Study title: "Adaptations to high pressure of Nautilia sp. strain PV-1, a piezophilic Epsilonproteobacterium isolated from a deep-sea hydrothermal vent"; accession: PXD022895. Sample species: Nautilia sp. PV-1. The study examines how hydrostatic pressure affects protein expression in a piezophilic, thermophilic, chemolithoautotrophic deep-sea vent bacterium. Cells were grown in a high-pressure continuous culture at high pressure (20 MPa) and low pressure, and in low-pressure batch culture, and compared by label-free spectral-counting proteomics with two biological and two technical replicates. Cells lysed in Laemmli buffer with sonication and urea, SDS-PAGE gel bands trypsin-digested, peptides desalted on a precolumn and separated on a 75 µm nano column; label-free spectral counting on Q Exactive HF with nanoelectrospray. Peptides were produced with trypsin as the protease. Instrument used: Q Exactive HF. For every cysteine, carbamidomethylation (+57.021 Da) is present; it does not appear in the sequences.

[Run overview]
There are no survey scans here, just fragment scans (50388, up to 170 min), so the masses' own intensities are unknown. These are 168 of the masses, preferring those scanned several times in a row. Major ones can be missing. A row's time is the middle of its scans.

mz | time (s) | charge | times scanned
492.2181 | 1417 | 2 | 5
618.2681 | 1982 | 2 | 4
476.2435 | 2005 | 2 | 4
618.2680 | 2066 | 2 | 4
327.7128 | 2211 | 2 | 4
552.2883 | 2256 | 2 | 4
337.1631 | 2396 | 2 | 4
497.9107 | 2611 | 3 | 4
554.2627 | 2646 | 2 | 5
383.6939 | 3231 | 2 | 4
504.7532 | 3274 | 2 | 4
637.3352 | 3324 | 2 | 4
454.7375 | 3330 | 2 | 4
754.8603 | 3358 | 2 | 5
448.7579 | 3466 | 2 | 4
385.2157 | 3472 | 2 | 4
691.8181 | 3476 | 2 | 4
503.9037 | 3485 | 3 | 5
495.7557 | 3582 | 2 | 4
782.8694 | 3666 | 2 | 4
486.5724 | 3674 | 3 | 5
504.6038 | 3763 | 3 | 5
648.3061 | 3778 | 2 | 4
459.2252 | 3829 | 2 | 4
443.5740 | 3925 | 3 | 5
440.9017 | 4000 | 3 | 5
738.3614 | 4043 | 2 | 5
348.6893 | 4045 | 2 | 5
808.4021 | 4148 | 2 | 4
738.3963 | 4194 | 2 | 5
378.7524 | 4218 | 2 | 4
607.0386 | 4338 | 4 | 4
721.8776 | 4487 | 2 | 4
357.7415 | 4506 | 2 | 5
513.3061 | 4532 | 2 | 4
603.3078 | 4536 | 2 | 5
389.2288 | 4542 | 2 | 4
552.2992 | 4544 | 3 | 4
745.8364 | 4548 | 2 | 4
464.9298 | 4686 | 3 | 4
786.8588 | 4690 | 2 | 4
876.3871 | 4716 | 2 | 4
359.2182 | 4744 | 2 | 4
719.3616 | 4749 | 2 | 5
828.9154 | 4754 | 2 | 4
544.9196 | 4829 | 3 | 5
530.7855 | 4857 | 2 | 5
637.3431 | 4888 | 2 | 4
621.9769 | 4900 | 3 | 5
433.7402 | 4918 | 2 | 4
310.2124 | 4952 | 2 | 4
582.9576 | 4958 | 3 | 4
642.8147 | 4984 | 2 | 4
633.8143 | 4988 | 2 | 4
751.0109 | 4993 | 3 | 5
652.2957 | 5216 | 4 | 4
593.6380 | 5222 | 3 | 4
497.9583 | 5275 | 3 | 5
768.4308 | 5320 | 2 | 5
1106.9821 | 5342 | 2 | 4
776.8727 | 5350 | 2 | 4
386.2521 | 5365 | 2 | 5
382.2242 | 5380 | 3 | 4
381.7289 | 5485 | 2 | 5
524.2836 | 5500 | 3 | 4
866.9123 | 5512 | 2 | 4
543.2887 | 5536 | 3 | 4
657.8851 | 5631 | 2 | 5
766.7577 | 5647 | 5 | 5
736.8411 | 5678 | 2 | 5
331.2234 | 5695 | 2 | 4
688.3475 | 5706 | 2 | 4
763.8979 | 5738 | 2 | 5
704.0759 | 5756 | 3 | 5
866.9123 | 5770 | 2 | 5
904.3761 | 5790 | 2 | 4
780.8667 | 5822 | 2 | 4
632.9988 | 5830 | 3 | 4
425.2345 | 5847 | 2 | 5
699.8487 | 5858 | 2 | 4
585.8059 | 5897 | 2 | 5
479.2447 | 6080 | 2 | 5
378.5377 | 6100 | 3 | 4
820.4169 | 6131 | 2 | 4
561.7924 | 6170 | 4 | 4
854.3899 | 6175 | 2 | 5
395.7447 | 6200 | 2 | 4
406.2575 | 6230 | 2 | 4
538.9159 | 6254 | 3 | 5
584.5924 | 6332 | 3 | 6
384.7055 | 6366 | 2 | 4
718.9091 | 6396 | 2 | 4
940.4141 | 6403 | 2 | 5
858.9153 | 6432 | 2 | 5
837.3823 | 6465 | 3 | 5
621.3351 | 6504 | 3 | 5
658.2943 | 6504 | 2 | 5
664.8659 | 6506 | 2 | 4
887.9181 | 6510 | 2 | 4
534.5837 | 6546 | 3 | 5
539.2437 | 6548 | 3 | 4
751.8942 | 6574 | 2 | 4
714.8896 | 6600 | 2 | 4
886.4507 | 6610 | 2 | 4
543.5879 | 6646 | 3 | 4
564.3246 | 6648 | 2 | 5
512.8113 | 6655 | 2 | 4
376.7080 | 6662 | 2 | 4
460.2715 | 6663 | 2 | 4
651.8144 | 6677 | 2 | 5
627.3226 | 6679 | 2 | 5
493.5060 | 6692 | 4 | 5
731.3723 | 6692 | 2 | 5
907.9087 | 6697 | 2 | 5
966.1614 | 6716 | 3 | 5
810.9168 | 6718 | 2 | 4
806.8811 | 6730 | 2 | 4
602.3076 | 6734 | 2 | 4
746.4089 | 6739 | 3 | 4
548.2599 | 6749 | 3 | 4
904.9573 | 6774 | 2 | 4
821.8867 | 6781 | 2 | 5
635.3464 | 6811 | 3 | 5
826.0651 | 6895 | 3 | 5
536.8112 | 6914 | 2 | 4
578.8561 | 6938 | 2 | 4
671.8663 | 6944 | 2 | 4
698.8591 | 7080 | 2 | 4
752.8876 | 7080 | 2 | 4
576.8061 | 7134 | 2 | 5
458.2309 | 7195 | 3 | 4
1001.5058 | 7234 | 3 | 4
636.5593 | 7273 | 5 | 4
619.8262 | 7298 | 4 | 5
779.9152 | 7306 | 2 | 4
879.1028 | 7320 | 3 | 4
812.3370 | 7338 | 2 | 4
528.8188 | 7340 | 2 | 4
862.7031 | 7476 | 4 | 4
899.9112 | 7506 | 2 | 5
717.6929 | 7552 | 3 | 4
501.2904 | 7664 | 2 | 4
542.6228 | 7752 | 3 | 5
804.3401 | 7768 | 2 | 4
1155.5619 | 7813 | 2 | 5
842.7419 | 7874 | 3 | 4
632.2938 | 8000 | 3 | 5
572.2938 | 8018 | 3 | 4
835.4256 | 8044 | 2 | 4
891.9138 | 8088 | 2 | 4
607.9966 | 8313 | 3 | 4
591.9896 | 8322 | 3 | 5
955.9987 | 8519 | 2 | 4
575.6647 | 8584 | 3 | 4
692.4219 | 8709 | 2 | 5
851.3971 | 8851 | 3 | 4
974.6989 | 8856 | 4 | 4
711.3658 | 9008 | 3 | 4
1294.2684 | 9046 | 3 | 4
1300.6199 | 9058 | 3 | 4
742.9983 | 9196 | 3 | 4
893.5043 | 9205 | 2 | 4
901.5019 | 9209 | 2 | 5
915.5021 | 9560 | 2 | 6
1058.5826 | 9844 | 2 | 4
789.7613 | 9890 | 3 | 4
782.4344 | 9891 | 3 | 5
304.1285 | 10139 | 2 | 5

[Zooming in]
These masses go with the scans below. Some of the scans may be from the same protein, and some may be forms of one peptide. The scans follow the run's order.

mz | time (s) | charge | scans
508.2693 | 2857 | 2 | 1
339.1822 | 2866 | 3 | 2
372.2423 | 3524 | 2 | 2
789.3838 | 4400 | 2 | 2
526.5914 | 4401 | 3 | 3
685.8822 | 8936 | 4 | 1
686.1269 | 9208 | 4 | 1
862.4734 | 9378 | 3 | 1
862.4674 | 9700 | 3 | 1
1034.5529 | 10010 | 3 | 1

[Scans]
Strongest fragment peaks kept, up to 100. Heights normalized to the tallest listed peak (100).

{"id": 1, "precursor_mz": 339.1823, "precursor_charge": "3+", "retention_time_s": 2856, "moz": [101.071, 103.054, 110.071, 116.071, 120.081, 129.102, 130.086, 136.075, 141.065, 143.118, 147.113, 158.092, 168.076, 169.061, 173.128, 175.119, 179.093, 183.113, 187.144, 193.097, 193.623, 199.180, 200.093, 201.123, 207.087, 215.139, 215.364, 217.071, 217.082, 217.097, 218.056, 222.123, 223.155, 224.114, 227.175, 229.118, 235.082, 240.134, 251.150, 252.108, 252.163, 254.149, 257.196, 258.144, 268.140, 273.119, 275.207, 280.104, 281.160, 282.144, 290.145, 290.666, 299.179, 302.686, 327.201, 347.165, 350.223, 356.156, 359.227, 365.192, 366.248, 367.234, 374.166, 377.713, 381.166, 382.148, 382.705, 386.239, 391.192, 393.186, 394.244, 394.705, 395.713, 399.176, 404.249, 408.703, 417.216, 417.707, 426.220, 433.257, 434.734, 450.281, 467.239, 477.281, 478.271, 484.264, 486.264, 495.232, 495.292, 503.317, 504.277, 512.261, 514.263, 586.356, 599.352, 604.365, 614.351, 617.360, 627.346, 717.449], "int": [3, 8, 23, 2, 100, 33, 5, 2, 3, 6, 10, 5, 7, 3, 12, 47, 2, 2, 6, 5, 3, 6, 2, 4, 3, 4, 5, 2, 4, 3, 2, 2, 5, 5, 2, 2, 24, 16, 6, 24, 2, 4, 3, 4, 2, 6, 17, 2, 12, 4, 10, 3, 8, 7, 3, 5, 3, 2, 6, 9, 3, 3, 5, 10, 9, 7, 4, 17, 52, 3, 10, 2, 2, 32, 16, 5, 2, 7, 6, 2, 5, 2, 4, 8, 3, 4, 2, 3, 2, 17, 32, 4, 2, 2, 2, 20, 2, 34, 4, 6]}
Fragment ions: 110.07 -> immonium H, 120.08 -> immonium F, 158.09 -> y1-NH3, 175.12 -> y1, 187.14 -> int(IT-CO), 199.18 -> int(LI-CO), 200.09 -> b3^2+, 215.14 -> int(IT), 217.08 -> int(TD), 223.16 -> int(HL-CO), 224.11 -> int(NH-CO), 227.18 -> int(LI), 251.15 -> int(HL), 252.11 -> int(NH), 273.12 -> y2-NH3, 290.15 -> y2, 365.19 -> int(NHL), 374.17 -> y3-NH3, 377.71 -> y6^2+, 381.17 -> b3-H2O, 382.15 -> b3-NH3, 391.19 -> y3, 399.18 -> b3, 426.22 -> y7-NH3^2+, 434.73 -> y7^2+, 484.26 -> a4, 486.26 -> y4-H2O, 495.23 -> b4-NH3, 504.28 -> y4, 512.26 -> b4, 599.35 -> y5-H2O, 617.36 -> y5
Leading candidate: FNHLITDR
Match probability: 99%
Other contenders: none
Protein: 6,7-dimethyl-8-ribityllumazine synthase (ribH, B9L729, Nautilia profundicola)

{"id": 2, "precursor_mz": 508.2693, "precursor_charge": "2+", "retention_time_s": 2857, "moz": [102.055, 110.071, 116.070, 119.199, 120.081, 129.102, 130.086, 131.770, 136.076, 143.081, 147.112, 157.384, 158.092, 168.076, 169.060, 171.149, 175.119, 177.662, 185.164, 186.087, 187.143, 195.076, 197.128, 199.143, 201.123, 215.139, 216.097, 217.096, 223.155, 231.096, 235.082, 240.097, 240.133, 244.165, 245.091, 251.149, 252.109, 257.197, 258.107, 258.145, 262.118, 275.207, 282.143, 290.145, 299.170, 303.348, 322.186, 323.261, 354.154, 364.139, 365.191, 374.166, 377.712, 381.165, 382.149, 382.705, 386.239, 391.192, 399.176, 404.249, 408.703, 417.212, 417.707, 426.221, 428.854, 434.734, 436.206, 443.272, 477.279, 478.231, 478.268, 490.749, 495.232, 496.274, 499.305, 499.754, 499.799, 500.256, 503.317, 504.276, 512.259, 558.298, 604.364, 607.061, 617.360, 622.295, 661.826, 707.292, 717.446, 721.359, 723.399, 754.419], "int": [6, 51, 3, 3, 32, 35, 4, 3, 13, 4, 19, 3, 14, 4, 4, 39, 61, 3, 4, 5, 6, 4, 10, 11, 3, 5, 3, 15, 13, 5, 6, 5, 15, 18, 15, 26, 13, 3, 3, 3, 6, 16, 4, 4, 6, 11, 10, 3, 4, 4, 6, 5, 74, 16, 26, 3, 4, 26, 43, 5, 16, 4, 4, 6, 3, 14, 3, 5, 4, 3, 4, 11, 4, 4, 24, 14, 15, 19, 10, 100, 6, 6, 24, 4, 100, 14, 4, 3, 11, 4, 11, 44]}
Same neutral mass as scan 1, in a different charge state and at about the same time. The peaks in common include that scan's b4, y1, y2, y3, y4, y5, y6^2+ and y7^2+.
Fragment ions: 110.07 -> immonium H, 120.08 -> immonium F, 158.09 -> y1-NH3, 175.12 -> y1, 187.14 -> int(IT-CO), 197.13 -> int(IT-H2O), 215.14 -> int(IT), 223.16 -> int(HL-CO), 245.09 -> b2-NH3, 251.15 -> int(HL), 252.11 -> int(NH), 262.12 -> b2, 290.15 -> y2, 365.19 -> int(NHL), 374.17 -> y3-NH3, 377.71 -> y6^2+, 381.17 -> b3-H2O, 382.15 -> b3-NH3, 391.19 -> y3, 399.18 -> b3, 426.22 -> y7-NH3^2+, 434.73 -> y7^2+, 495.23 -> b4-NH3, 499.75 -> precursor-NH3^2+, 504.28 -> y4, 512.26 -> b4, 617.36 -> y5, 754.42 -> y6
Leading candidate: FNHLITDR
Match probability: 99%
Other contenders: none
Protein: 6,7-dimethyl-8-ribityllumazine synthase (ribH, B9L729, Nautilia profundicola)

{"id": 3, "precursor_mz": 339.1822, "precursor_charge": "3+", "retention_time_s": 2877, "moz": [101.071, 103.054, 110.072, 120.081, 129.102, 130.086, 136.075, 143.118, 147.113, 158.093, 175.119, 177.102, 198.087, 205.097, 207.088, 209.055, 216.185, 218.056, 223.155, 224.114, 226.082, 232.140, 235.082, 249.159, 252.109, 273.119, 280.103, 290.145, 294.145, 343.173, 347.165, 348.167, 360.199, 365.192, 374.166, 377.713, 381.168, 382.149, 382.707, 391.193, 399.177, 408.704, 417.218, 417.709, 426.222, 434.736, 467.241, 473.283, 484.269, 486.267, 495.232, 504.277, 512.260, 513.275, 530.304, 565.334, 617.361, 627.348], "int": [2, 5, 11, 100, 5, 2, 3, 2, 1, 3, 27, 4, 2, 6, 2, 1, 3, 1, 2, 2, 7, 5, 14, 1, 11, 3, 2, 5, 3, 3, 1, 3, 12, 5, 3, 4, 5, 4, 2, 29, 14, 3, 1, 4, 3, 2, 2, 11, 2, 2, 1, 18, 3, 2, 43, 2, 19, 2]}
Same precursor as scan 1 and at about the same time. Recurring here: scan 1's b4, y1, y2, y3, y4, y5, y6^2+ and y7^2+.
Fragment ions: 110.07 -> immonium H, 120.08 -> immonium F, 158.09 -> y1-NH3, 175.12 -> y1, 224.11 -> int(NH-CO), 252.11 -> int(NH), 273.12 -> y2-NH3, 290.15 -> y2, 365.19 -> int(NHL), 374.17 -> y3-NH3, 377.71 -> y6^2+, 381.17 -> b3-H2O, 382.15 -> b3-NH3, 391.19 -> y3, 399.18 -> b3, 426.22 -> y7-NH3^2+, 434.74 -> y7^2+, 484.27 -> a4, 486.27 -> y4-H2O, 495.23 -> b4-NH3, 504.28 -> y4, 512.26 -> b4, 617.36 -> y5
Leading candidate: FNHLITDR
Match probability: 99%
Other contenders: none
Protein: 6,7-dimethyl-8-ribityllumazine synthase (ribH, B9L729, Nautilia profundicola)

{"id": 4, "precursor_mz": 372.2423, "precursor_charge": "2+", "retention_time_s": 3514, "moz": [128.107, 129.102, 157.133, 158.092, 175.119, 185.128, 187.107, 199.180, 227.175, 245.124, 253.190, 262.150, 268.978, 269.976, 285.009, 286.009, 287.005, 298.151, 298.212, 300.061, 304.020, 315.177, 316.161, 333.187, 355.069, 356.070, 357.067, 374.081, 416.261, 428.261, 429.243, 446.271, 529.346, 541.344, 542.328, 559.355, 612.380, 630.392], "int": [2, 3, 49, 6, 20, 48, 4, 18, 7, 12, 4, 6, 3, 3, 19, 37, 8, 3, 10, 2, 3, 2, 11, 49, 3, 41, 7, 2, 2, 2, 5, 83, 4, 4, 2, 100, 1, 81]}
Fragment ions: 157.13 -> a2, 158.09 -> y1-NH3, 175.12 -> y1, 185.13 -> b2, 199.18 -> int(II-CO), 227.18 -> int(II), 245.12 -> y2-NH3, 262.15 -> y2, 298.21 -> b3, 315.18 -> y3-H2O, 316.16 -> y3-NH3, 333.19 -> y3, 428.26 -> y4-H2O, 429.24 -> y4-NH3, 446.27 -> y4, 541.34 -> y5-H2O, 542.33 -> y5-NH3, 559.36 -> y5, 612.38 -> y6-H2O, 630.39 -> y6
Leading candidate: IAIIASR
Match probability: 99%
Other contenders: none
Protein: 6,7-dimethyl-8-ribityllumazine synthase (ribH, B9L729, Nautilia profundicola)

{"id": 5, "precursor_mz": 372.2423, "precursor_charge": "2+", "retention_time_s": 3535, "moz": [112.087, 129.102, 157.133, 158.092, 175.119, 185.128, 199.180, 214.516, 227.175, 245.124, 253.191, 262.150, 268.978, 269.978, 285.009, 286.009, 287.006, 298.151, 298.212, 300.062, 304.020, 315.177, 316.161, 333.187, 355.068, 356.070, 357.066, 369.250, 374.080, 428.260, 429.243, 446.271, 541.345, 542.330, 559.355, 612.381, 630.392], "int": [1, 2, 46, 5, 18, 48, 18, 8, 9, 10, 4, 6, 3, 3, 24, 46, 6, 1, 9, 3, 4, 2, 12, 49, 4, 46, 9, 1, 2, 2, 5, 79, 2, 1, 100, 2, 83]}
The same precursor as scan 4 and at about the same time. The peaks in common include scan 4's b2, b3, y1, y2, y3, y4, y5 and y6.
Fragment ions: 112.09 -> immonium R-NH3, 157.13 -> a2, 158.09 -> y1-NH3, 175.12 -> y1, 185.13 -> b2, 199.18 -> int(II-CO), 227.18 -> int(II), 245.12 -> y2-NH3, 262.15 -> y2, 298.21 -> b3, 315.18 -> y3-H2O, 316.16 -> y3-NH3, 333.19 -> y3, 369.25 -> int(AIIA), 428.26 -> y4-H2O, 429.24 -> y4-NH3, 446.27 -> y4, 541.35 -> y5-H2O, 542.33 -> y5-NH3, 559.36 -> y5, 612.38 -> y6-H2O, 630.39 -> y6
Leading candidate: IAIIASR
Match probability: 99%
Other contenders: none
Protein: 6,7-dimethyl-8-ribityllumazine synthase (ribH, B9L729, Nautilia profundicola)

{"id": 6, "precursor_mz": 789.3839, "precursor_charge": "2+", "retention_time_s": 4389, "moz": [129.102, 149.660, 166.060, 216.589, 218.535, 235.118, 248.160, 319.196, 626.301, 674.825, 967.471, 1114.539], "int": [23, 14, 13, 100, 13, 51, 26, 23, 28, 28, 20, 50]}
Fragment ions: 129.10 -> y1-H2O, 235.12 -> int(PH), 248.16 -> y2, 319.20 -> y3, 626.30 -> y11^2+, 674.83 -> y12^2+, 967.47 -> y9, 1114.54 -> y10
Leading candidate: GATPHFDYVAAEATK
Match probability: 90%
Other contenders: none
Protein: 6,7-dimethyl-8-ribityllumazine synthase (ribH, B9L729, Nautilia profundicola)

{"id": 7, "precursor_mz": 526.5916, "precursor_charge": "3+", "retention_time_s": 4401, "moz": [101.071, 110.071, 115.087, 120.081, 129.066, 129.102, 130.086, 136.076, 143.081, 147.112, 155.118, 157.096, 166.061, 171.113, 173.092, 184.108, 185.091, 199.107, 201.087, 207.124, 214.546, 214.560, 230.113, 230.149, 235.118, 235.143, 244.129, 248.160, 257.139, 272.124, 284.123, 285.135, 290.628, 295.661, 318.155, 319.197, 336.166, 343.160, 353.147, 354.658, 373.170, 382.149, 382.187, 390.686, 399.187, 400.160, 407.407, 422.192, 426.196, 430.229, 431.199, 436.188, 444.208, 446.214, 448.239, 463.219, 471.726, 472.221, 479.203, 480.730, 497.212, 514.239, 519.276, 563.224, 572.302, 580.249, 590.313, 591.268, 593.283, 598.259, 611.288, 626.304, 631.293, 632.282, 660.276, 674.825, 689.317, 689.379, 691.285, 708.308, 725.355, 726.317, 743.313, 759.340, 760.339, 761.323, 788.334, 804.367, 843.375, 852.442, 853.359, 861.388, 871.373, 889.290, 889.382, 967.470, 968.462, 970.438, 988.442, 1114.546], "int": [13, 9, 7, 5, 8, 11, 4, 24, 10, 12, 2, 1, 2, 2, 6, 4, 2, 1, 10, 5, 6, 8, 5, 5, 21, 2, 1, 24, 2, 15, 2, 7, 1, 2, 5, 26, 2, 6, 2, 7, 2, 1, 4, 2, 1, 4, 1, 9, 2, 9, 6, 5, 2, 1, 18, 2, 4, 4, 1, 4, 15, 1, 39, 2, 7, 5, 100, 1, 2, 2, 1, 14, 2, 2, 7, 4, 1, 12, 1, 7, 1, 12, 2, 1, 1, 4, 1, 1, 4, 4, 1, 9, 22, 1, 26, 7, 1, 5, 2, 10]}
The same neutral mass as scan 6, in a different charge state and at about the same time. Recurring here: scan 6's y2, y3, y9, y10, y11^2+ and y12^2+.
Fragment ions: 101.07 -> a2, 110.07 -> immonium H, 115.09 -> int(AA-CO), 120.08 -> immonium F, 129.07 -> b2, 129.10 -> y1-H2O, 130.09 -> y1-NH3, 136.08 -> immonium Y, 143.08 -> int(AA), 147.11 -> y1, 171.11 -> int(VA), 173.09 -> int(AT), 199.11 -> int(TP), 201.09 -> int(AE), 207.12 -> int(PH-CO), 230.11 -> b3, 230.15 -> y2-H2O, 235.12 -> int(PH), 248.16 -> y2, 257.14 -> int(HF-CO), 272.12 -> int(AAE), 285.14 -> int(HF), 295.66 -> y6^2+, 318.16 -> int(TPH-H2O), 319.20 -> y3, 336.17 -> int(TPH), 343.16 -> int(AAEA), 354.66 -> b7-H2O^2+, 373.17 -> int(AEAT), 382.19 -> int(PHF), 400.16 -> int(HFD), 430.23 -> y4-H2O, 436.19 -> b8-H2O^2+, 446.21 -> b5-H2O, 448.24 -> y4, 497.21 -> int(PHFD), 519.28 -> y5, 563.22 -> int(HFDY), 572.30 -> y6-H2O, 590.31 -> y6, 593.28 -> b6-H2O, 611.29 -> b6, 626.30 -> y11^2+, 660.28 -> int(PHFDY), 674.83 -> y12^2+, 689.38 -> y7, 708.31 -> b7-H2O, 725.36 -> y13^2+, 726.32 -> b7, 759.34 -> int(PHFDYV), 852.44 -> y8, 861.39 -> a8, 871.37 -> b8-H2O, 889.38 -> b8, 967.47 -> y9, 970.44 -> b9-H2O, 988.44 -> b9, 1114.55 -> y10
Leading candidate: GATPHFDYVAAEATK
Match probability: 99%
Other contenders: none
Protein: 6,7-dimethyl-8-ribityllumazine synthase (ribH, B9L729, Nautilia profundicola)

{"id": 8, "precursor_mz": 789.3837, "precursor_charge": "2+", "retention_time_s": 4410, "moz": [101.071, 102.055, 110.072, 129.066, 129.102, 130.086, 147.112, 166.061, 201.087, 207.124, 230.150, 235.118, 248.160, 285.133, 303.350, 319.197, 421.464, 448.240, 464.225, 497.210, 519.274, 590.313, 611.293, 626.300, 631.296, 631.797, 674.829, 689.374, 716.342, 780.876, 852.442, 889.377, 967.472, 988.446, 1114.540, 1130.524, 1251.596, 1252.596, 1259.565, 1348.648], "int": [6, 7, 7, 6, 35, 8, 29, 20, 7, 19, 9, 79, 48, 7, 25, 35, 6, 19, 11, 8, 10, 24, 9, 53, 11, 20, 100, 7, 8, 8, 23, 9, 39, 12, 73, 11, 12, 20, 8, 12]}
The same neutral mass as scan 7, at another charge and at about the same time. Shared peaks include that scan's y5, y6, y7, y8, y9, y10, y11^2+ and y12^2+.
Fragment ions: 101.07 -> a2, 102.06 -> immonium E, 110.07 -> immonium H, 129.07 -> b2, 129.10 -> y1-H2O, 130.09 -> y1-NH3, 147.11 -> y1, 201.09 -> int(AE), 207.12 -> int(PH-CO), 230.15 -> y2-H2O, 235.12 -> int(PH), 248.16 -> y2, 285.13 -> int(HF), 319.20 -> y3, 448.24 -> y4, 464.23 -> b5, 497.21 -> int(PHFD), 519.27 -> y5, 590.31 -> y6, 611.29 -> b6, 626.30 -> y11^2+, 674.83 -> y12^2+, 689.37 -> y7, 780.88 -> precursor-NH3^2+, 852.44 -> y8, 889.38 -> b8, 967.47 -> y9, 988.45 -> b9, 1114.54 -> y10, 1130.52 -> b11, 1251.60 -> y11, 1259.57 -> b12, 1348.65 -> y12
Leading candidate: GATPHFDYVAAEATK
Match probability: 99%
Other contenders: none
Protein: 6,7-dimethyl-8-ribityllumazine synthase (ribH, B9L729, Nautilia profundicola)

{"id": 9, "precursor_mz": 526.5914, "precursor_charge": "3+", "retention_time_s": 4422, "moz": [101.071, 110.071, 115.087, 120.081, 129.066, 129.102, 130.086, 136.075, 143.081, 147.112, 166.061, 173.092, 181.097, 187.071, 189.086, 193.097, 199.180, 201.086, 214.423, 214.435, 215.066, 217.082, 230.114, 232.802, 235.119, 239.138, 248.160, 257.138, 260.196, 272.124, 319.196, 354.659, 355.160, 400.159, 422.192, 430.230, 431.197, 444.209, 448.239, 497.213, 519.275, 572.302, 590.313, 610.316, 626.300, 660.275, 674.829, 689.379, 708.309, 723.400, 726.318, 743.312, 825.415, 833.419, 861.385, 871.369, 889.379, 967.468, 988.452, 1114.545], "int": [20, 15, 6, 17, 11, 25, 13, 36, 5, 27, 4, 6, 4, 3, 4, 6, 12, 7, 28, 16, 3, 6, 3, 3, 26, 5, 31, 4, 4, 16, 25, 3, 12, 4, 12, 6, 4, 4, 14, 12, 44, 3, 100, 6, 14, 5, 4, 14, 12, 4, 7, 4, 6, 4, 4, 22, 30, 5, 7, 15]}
Same neutral mass as scan 8, at another charge and at about the same time. Recurring here: that scan's y4, y5, y6, y7, y9, y10, y11^2+ and y12^2+.
Fragment ions: 101.07 -> a2, 110.07 -> immonium H, 115.09 -> int(AA-CO), 120.08 -> immonium F, 129.07 -> b2, 129.10 -> y1-H2O, 130.09 -> y1-NH3, 136.08 -> immonium Y, 143.08 -> int(AA), 147.11 -> y1, 173.09 -> int(AT), 201.09 -> int(AE), 230.11 -> b3, 235.12 -> int(PH), 248.16 -> y2, 272.12 -> int(AAE), 319.20 -> y3, 354.66 -> b7-H2O^2+, 400.16 -> int(HFD), 430.23 -> y4-H2O, 448.24 -> y4, 497.21 -> int(PHFD), 519.28 -> y5, 572.30 -> y6-H2O, 590.31 -> y6, 626.30 -> y11^2+, 660.28 -> int(PHFDY), 674.83 -> y12^2+, 689.38 -> y7, 708.31 -> b7-H2O, 726.32 -> b7, 861.39 -> a8, 871.37 -> b8-H2O, 889.38 -> b8, 967.47 -> y9, 988.45 -> b9, 1114.55 -> y10
Leading candidate: GATPHFDYVAAEATK
Match probability: 99%
Other contenders: none
Protein: 6,7-dimethyl-8-ribityllumazine synthase (ribH, B9L729, Nautilia profundicola)

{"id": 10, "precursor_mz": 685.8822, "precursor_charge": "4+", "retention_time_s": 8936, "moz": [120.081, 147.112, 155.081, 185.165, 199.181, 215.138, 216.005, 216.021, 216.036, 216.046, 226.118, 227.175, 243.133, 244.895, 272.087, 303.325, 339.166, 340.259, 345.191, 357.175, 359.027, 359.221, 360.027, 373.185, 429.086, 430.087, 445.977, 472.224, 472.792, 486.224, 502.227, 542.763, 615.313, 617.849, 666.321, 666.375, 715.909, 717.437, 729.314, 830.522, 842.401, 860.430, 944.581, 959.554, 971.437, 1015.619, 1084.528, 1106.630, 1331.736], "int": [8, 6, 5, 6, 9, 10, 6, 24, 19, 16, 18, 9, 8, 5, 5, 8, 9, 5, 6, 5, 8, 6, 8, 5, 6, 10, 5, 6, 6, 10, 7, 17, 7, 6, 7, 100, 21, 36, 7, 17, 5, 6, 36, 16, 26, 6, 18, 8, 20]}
Fragment ions: 120.08 -> immonium F, 155.08 -> int(PG), 199.18 -> int(LI-CO), 215.14 -> int(IE-CO), 226.12 -> int(PGA), 227.18 -> int(LI), 243.13 -> int(IE), 339.17 -> int(ENI-H2O), 340.26 -> int(LIL), 357.18 -> int(ENI), 359.22 -> y6^2+, 373.19 -> int(PGAF), 486.22 -> b5, 502.23 -> int(PGAFE), 542.76 -> b10^2+, 615.31 -> int(PGAFEL), 617.85 -> y11^2+, 666.38 -> y12^2+, 715.91 -> y13^2+, 717.44 -> y6, 729.31 -> b7, 830.52 -> y7, 842.40 -> b8, 959.55 -> y8, 971.44 -> b9, 1084.53 -> b10, 1106.63 -> y9, 1331.74 -> y12
Leading candidate: NGGKEENIELILVPGAFELPFGLKR
Match probability: 99%
Other contenders: none
Protein: 6,7-dimethyl-8-ribityllumazine synthase (ribH, B9L729, Nautilia profundicola)

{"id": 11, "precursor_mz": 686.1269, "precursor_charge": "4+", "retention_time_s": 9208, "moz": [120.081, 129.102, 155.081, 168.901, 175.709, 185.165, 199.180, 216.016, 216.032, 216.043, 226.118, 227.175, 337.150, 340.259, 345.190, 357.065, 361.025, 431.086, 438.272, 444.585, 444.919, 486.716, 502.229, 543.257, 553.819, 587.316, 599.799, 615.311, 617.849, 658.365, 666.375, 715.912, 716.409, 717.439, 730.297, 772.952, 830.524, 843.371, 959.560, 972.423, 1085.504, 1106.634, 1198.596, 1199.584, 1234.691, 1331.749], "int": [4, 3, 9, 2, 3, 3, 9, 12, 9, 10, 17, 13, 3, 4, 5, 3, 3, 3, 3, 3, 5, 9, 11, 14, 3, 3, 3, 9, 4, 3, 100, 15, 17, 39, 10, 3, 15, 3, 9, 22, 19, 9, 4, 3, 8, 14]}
Relative to scan 10, the neutral mass is about 0.98 Da heavier. Recurring here: that scan's y6, y7, y8, y9, y11^2+, y12, y12^2+ and y13^2+. Shifted by that mass, divided by the ion's charge: scan 10's b7 to 730.30, b9 to 972.42, b10 to 1085.50, b10^2+ to 543.26.
Fragment ions: 120.08 -> immonium F, 155.08 -> int(PG), 199.18 -> int(LI-CO), 226.12 -> int(PGA), 227.18 -> int(LI), 340.26 -> int(LIL), 444.59 -> y12^3+, 486.72 -> b9^2+, 502.23 -> int(PGAFE), 543.26 -> b10^2+, 553.82 -> y9^2+, 599.80 -> b11^2+, 615.31 -> int(PGAFEL), 617.85 -> y11^2+, 666.38 -> y12^2+, 715.91 -> y13^2+, 716.41 -> y13^2+ isotope, 717.44 -> y6, 730.30 -> b7, 830.52 -> y7, 959.56 -> y8, 972.42 -> b9, 1085.50 -> b10, 1106.63 -> y9, 1198.60 -> b11, 1234.69 -> y11, 1331.75 -> y12
Leading candidate: N[+0.9840]GGKEENIELILVPGAFELPFGLKR
Match probability: 75%
Other contenders: NGGKEEN[+0.9840]IELILVPGAFELPFGLKR, 15%
Localization is not certain.
Protein: 6,7-dimethyl-8-ribityllumazine synthase (ribH, B9L729, Nautilia profundicola)

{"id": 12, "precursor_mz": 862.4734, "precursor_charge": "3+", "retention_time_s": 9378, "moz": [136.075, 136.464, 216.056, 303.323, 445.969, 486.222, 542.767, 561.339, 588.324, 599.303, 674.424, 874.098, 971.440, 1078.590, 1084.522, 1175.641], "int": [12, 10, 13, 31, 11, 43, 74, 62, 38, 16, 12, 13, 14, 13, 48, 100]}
Fragment ions: 542.77 -> b10^2+, 561.34 -> y5, 588.32 -> y11^2+, 599.30 -> b11^2+, 674.42 -> y6, 971.44 -> b9, 1078.59 -> y10, 1084.52 -> b10, 1175.64 -> y11
Leading candidate: NGGKEENIELILVPGAFELPFGLK via the M+1 peak
Match probability: 90%
Other contenders: none
Protein: 6,7-dimethyl-8-ribityllumazine synthase (ribH, B9L729, Nautilia profundicola)

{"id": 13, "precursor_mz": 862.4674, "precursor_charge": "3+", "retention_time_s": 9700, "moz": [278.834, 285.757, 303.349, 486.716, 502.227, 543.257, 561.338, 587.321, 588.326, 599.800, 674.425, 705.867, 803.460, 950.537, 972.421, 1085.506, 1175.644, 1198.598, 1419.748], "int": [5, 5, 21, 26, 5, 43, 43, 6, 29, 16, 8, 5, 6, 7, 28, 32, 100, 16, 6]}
Fragment ions: 486.72 -> b9^2+, 502.23 -> int(PGAFE), 543.26 -> b10^2+, 561.34 -> y5, 588.33 -> y11^2+, 599.80 -> b11^2+, 674.43 -> y6, 705.87 -> b13^2+, 803.46 -> y7, 950.54 -> y8, 972.42 -> b9, 1085.51 -> b10, 1175.64 -> y11, 1198.60 -> b11
Leading candidate: N[+0.9840]GGKEENIELILVPGAFELPFGLK
Match probability: 55%
Other contenders: NGGKEEN[+0.9840]IELILVPGAFELPFGLK, 20%
Localization is not certain.
Protein: 6,7-dimethyl-8-ribityllumazine synthase (ribH, B9L729, Nautilia profundicola), if the peptide is right

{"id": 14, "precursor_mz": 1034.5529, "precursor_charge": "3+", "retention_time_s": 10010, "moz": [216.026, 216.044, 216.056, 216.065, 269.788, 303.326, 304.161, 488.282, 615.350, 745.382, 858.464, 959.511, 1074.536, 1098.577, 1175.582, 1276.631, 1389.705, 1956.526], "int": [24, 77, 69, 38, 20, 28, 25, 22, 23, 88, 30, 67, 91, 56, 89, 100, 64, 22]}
Fragment ions: 304.16 -> y2, 488.28 -> y4, 615.35 -> int(PVTFGL), 745.38 -> y6, 858.46 -> y7, 959.51 -> y8, 1074.54 -> y9, 1098.58 -> b11, 1175.58 -> y10, 1276.63 -> y11, 1389.71 -> y12
Leading candidate: GIANTTLQADIPVTFGLLTTDTIEQAIER
Match probability: 90%
Other contenders: none
Protein: 6,7-dimethyl-8-ribityllumazine synthase (ribH, B9L729, Nautilia profundicola)

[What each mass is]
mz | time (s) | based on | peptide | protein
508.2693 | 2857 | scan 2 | FNHLITDR | ribH
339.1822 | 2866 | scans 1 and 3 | FNHLITDR | ribH
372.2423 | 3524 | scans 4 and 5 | IAIIASR | ribH
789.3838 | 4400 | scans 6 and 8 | GATPHFDYVAAEATK | ribH
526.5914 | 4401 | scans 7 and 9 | GATPHFDYVAAEATK | ribH
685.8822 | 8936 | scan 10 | NGGKEENIELILVPGAFELPFGLKR | ribH
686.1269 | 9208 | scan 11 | N[+0.9840]GGKEENIELILVPGAFELPFGLKR (site uncertain) | ribH
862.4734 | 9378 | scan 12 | NGGKEENIELILVPGAFELPFGLK via the M+1 peak | ribH
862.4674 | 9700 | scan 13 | N[+0.9840]GGKEENIELILVPGAFELPFGLK (uncertain) | ribH, if the peptide is right
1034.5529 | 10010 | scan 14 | GIANTTLQADIPVTFGLLTTDTIEQAIER | ribH

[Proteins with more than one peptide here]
- Scans 1, 2, 3, 4, 5, 6, 7, 8, 9, 10, 11, 12 and 14: 6 peptides of 6,7-dimethyl-8-ribityllumazine synthase (ribH, B9L729, Nautilia profundicola). These scans cover residues 16-30, 42-66 and 85-128 of its 154 residues. Scan 13 may belong here too.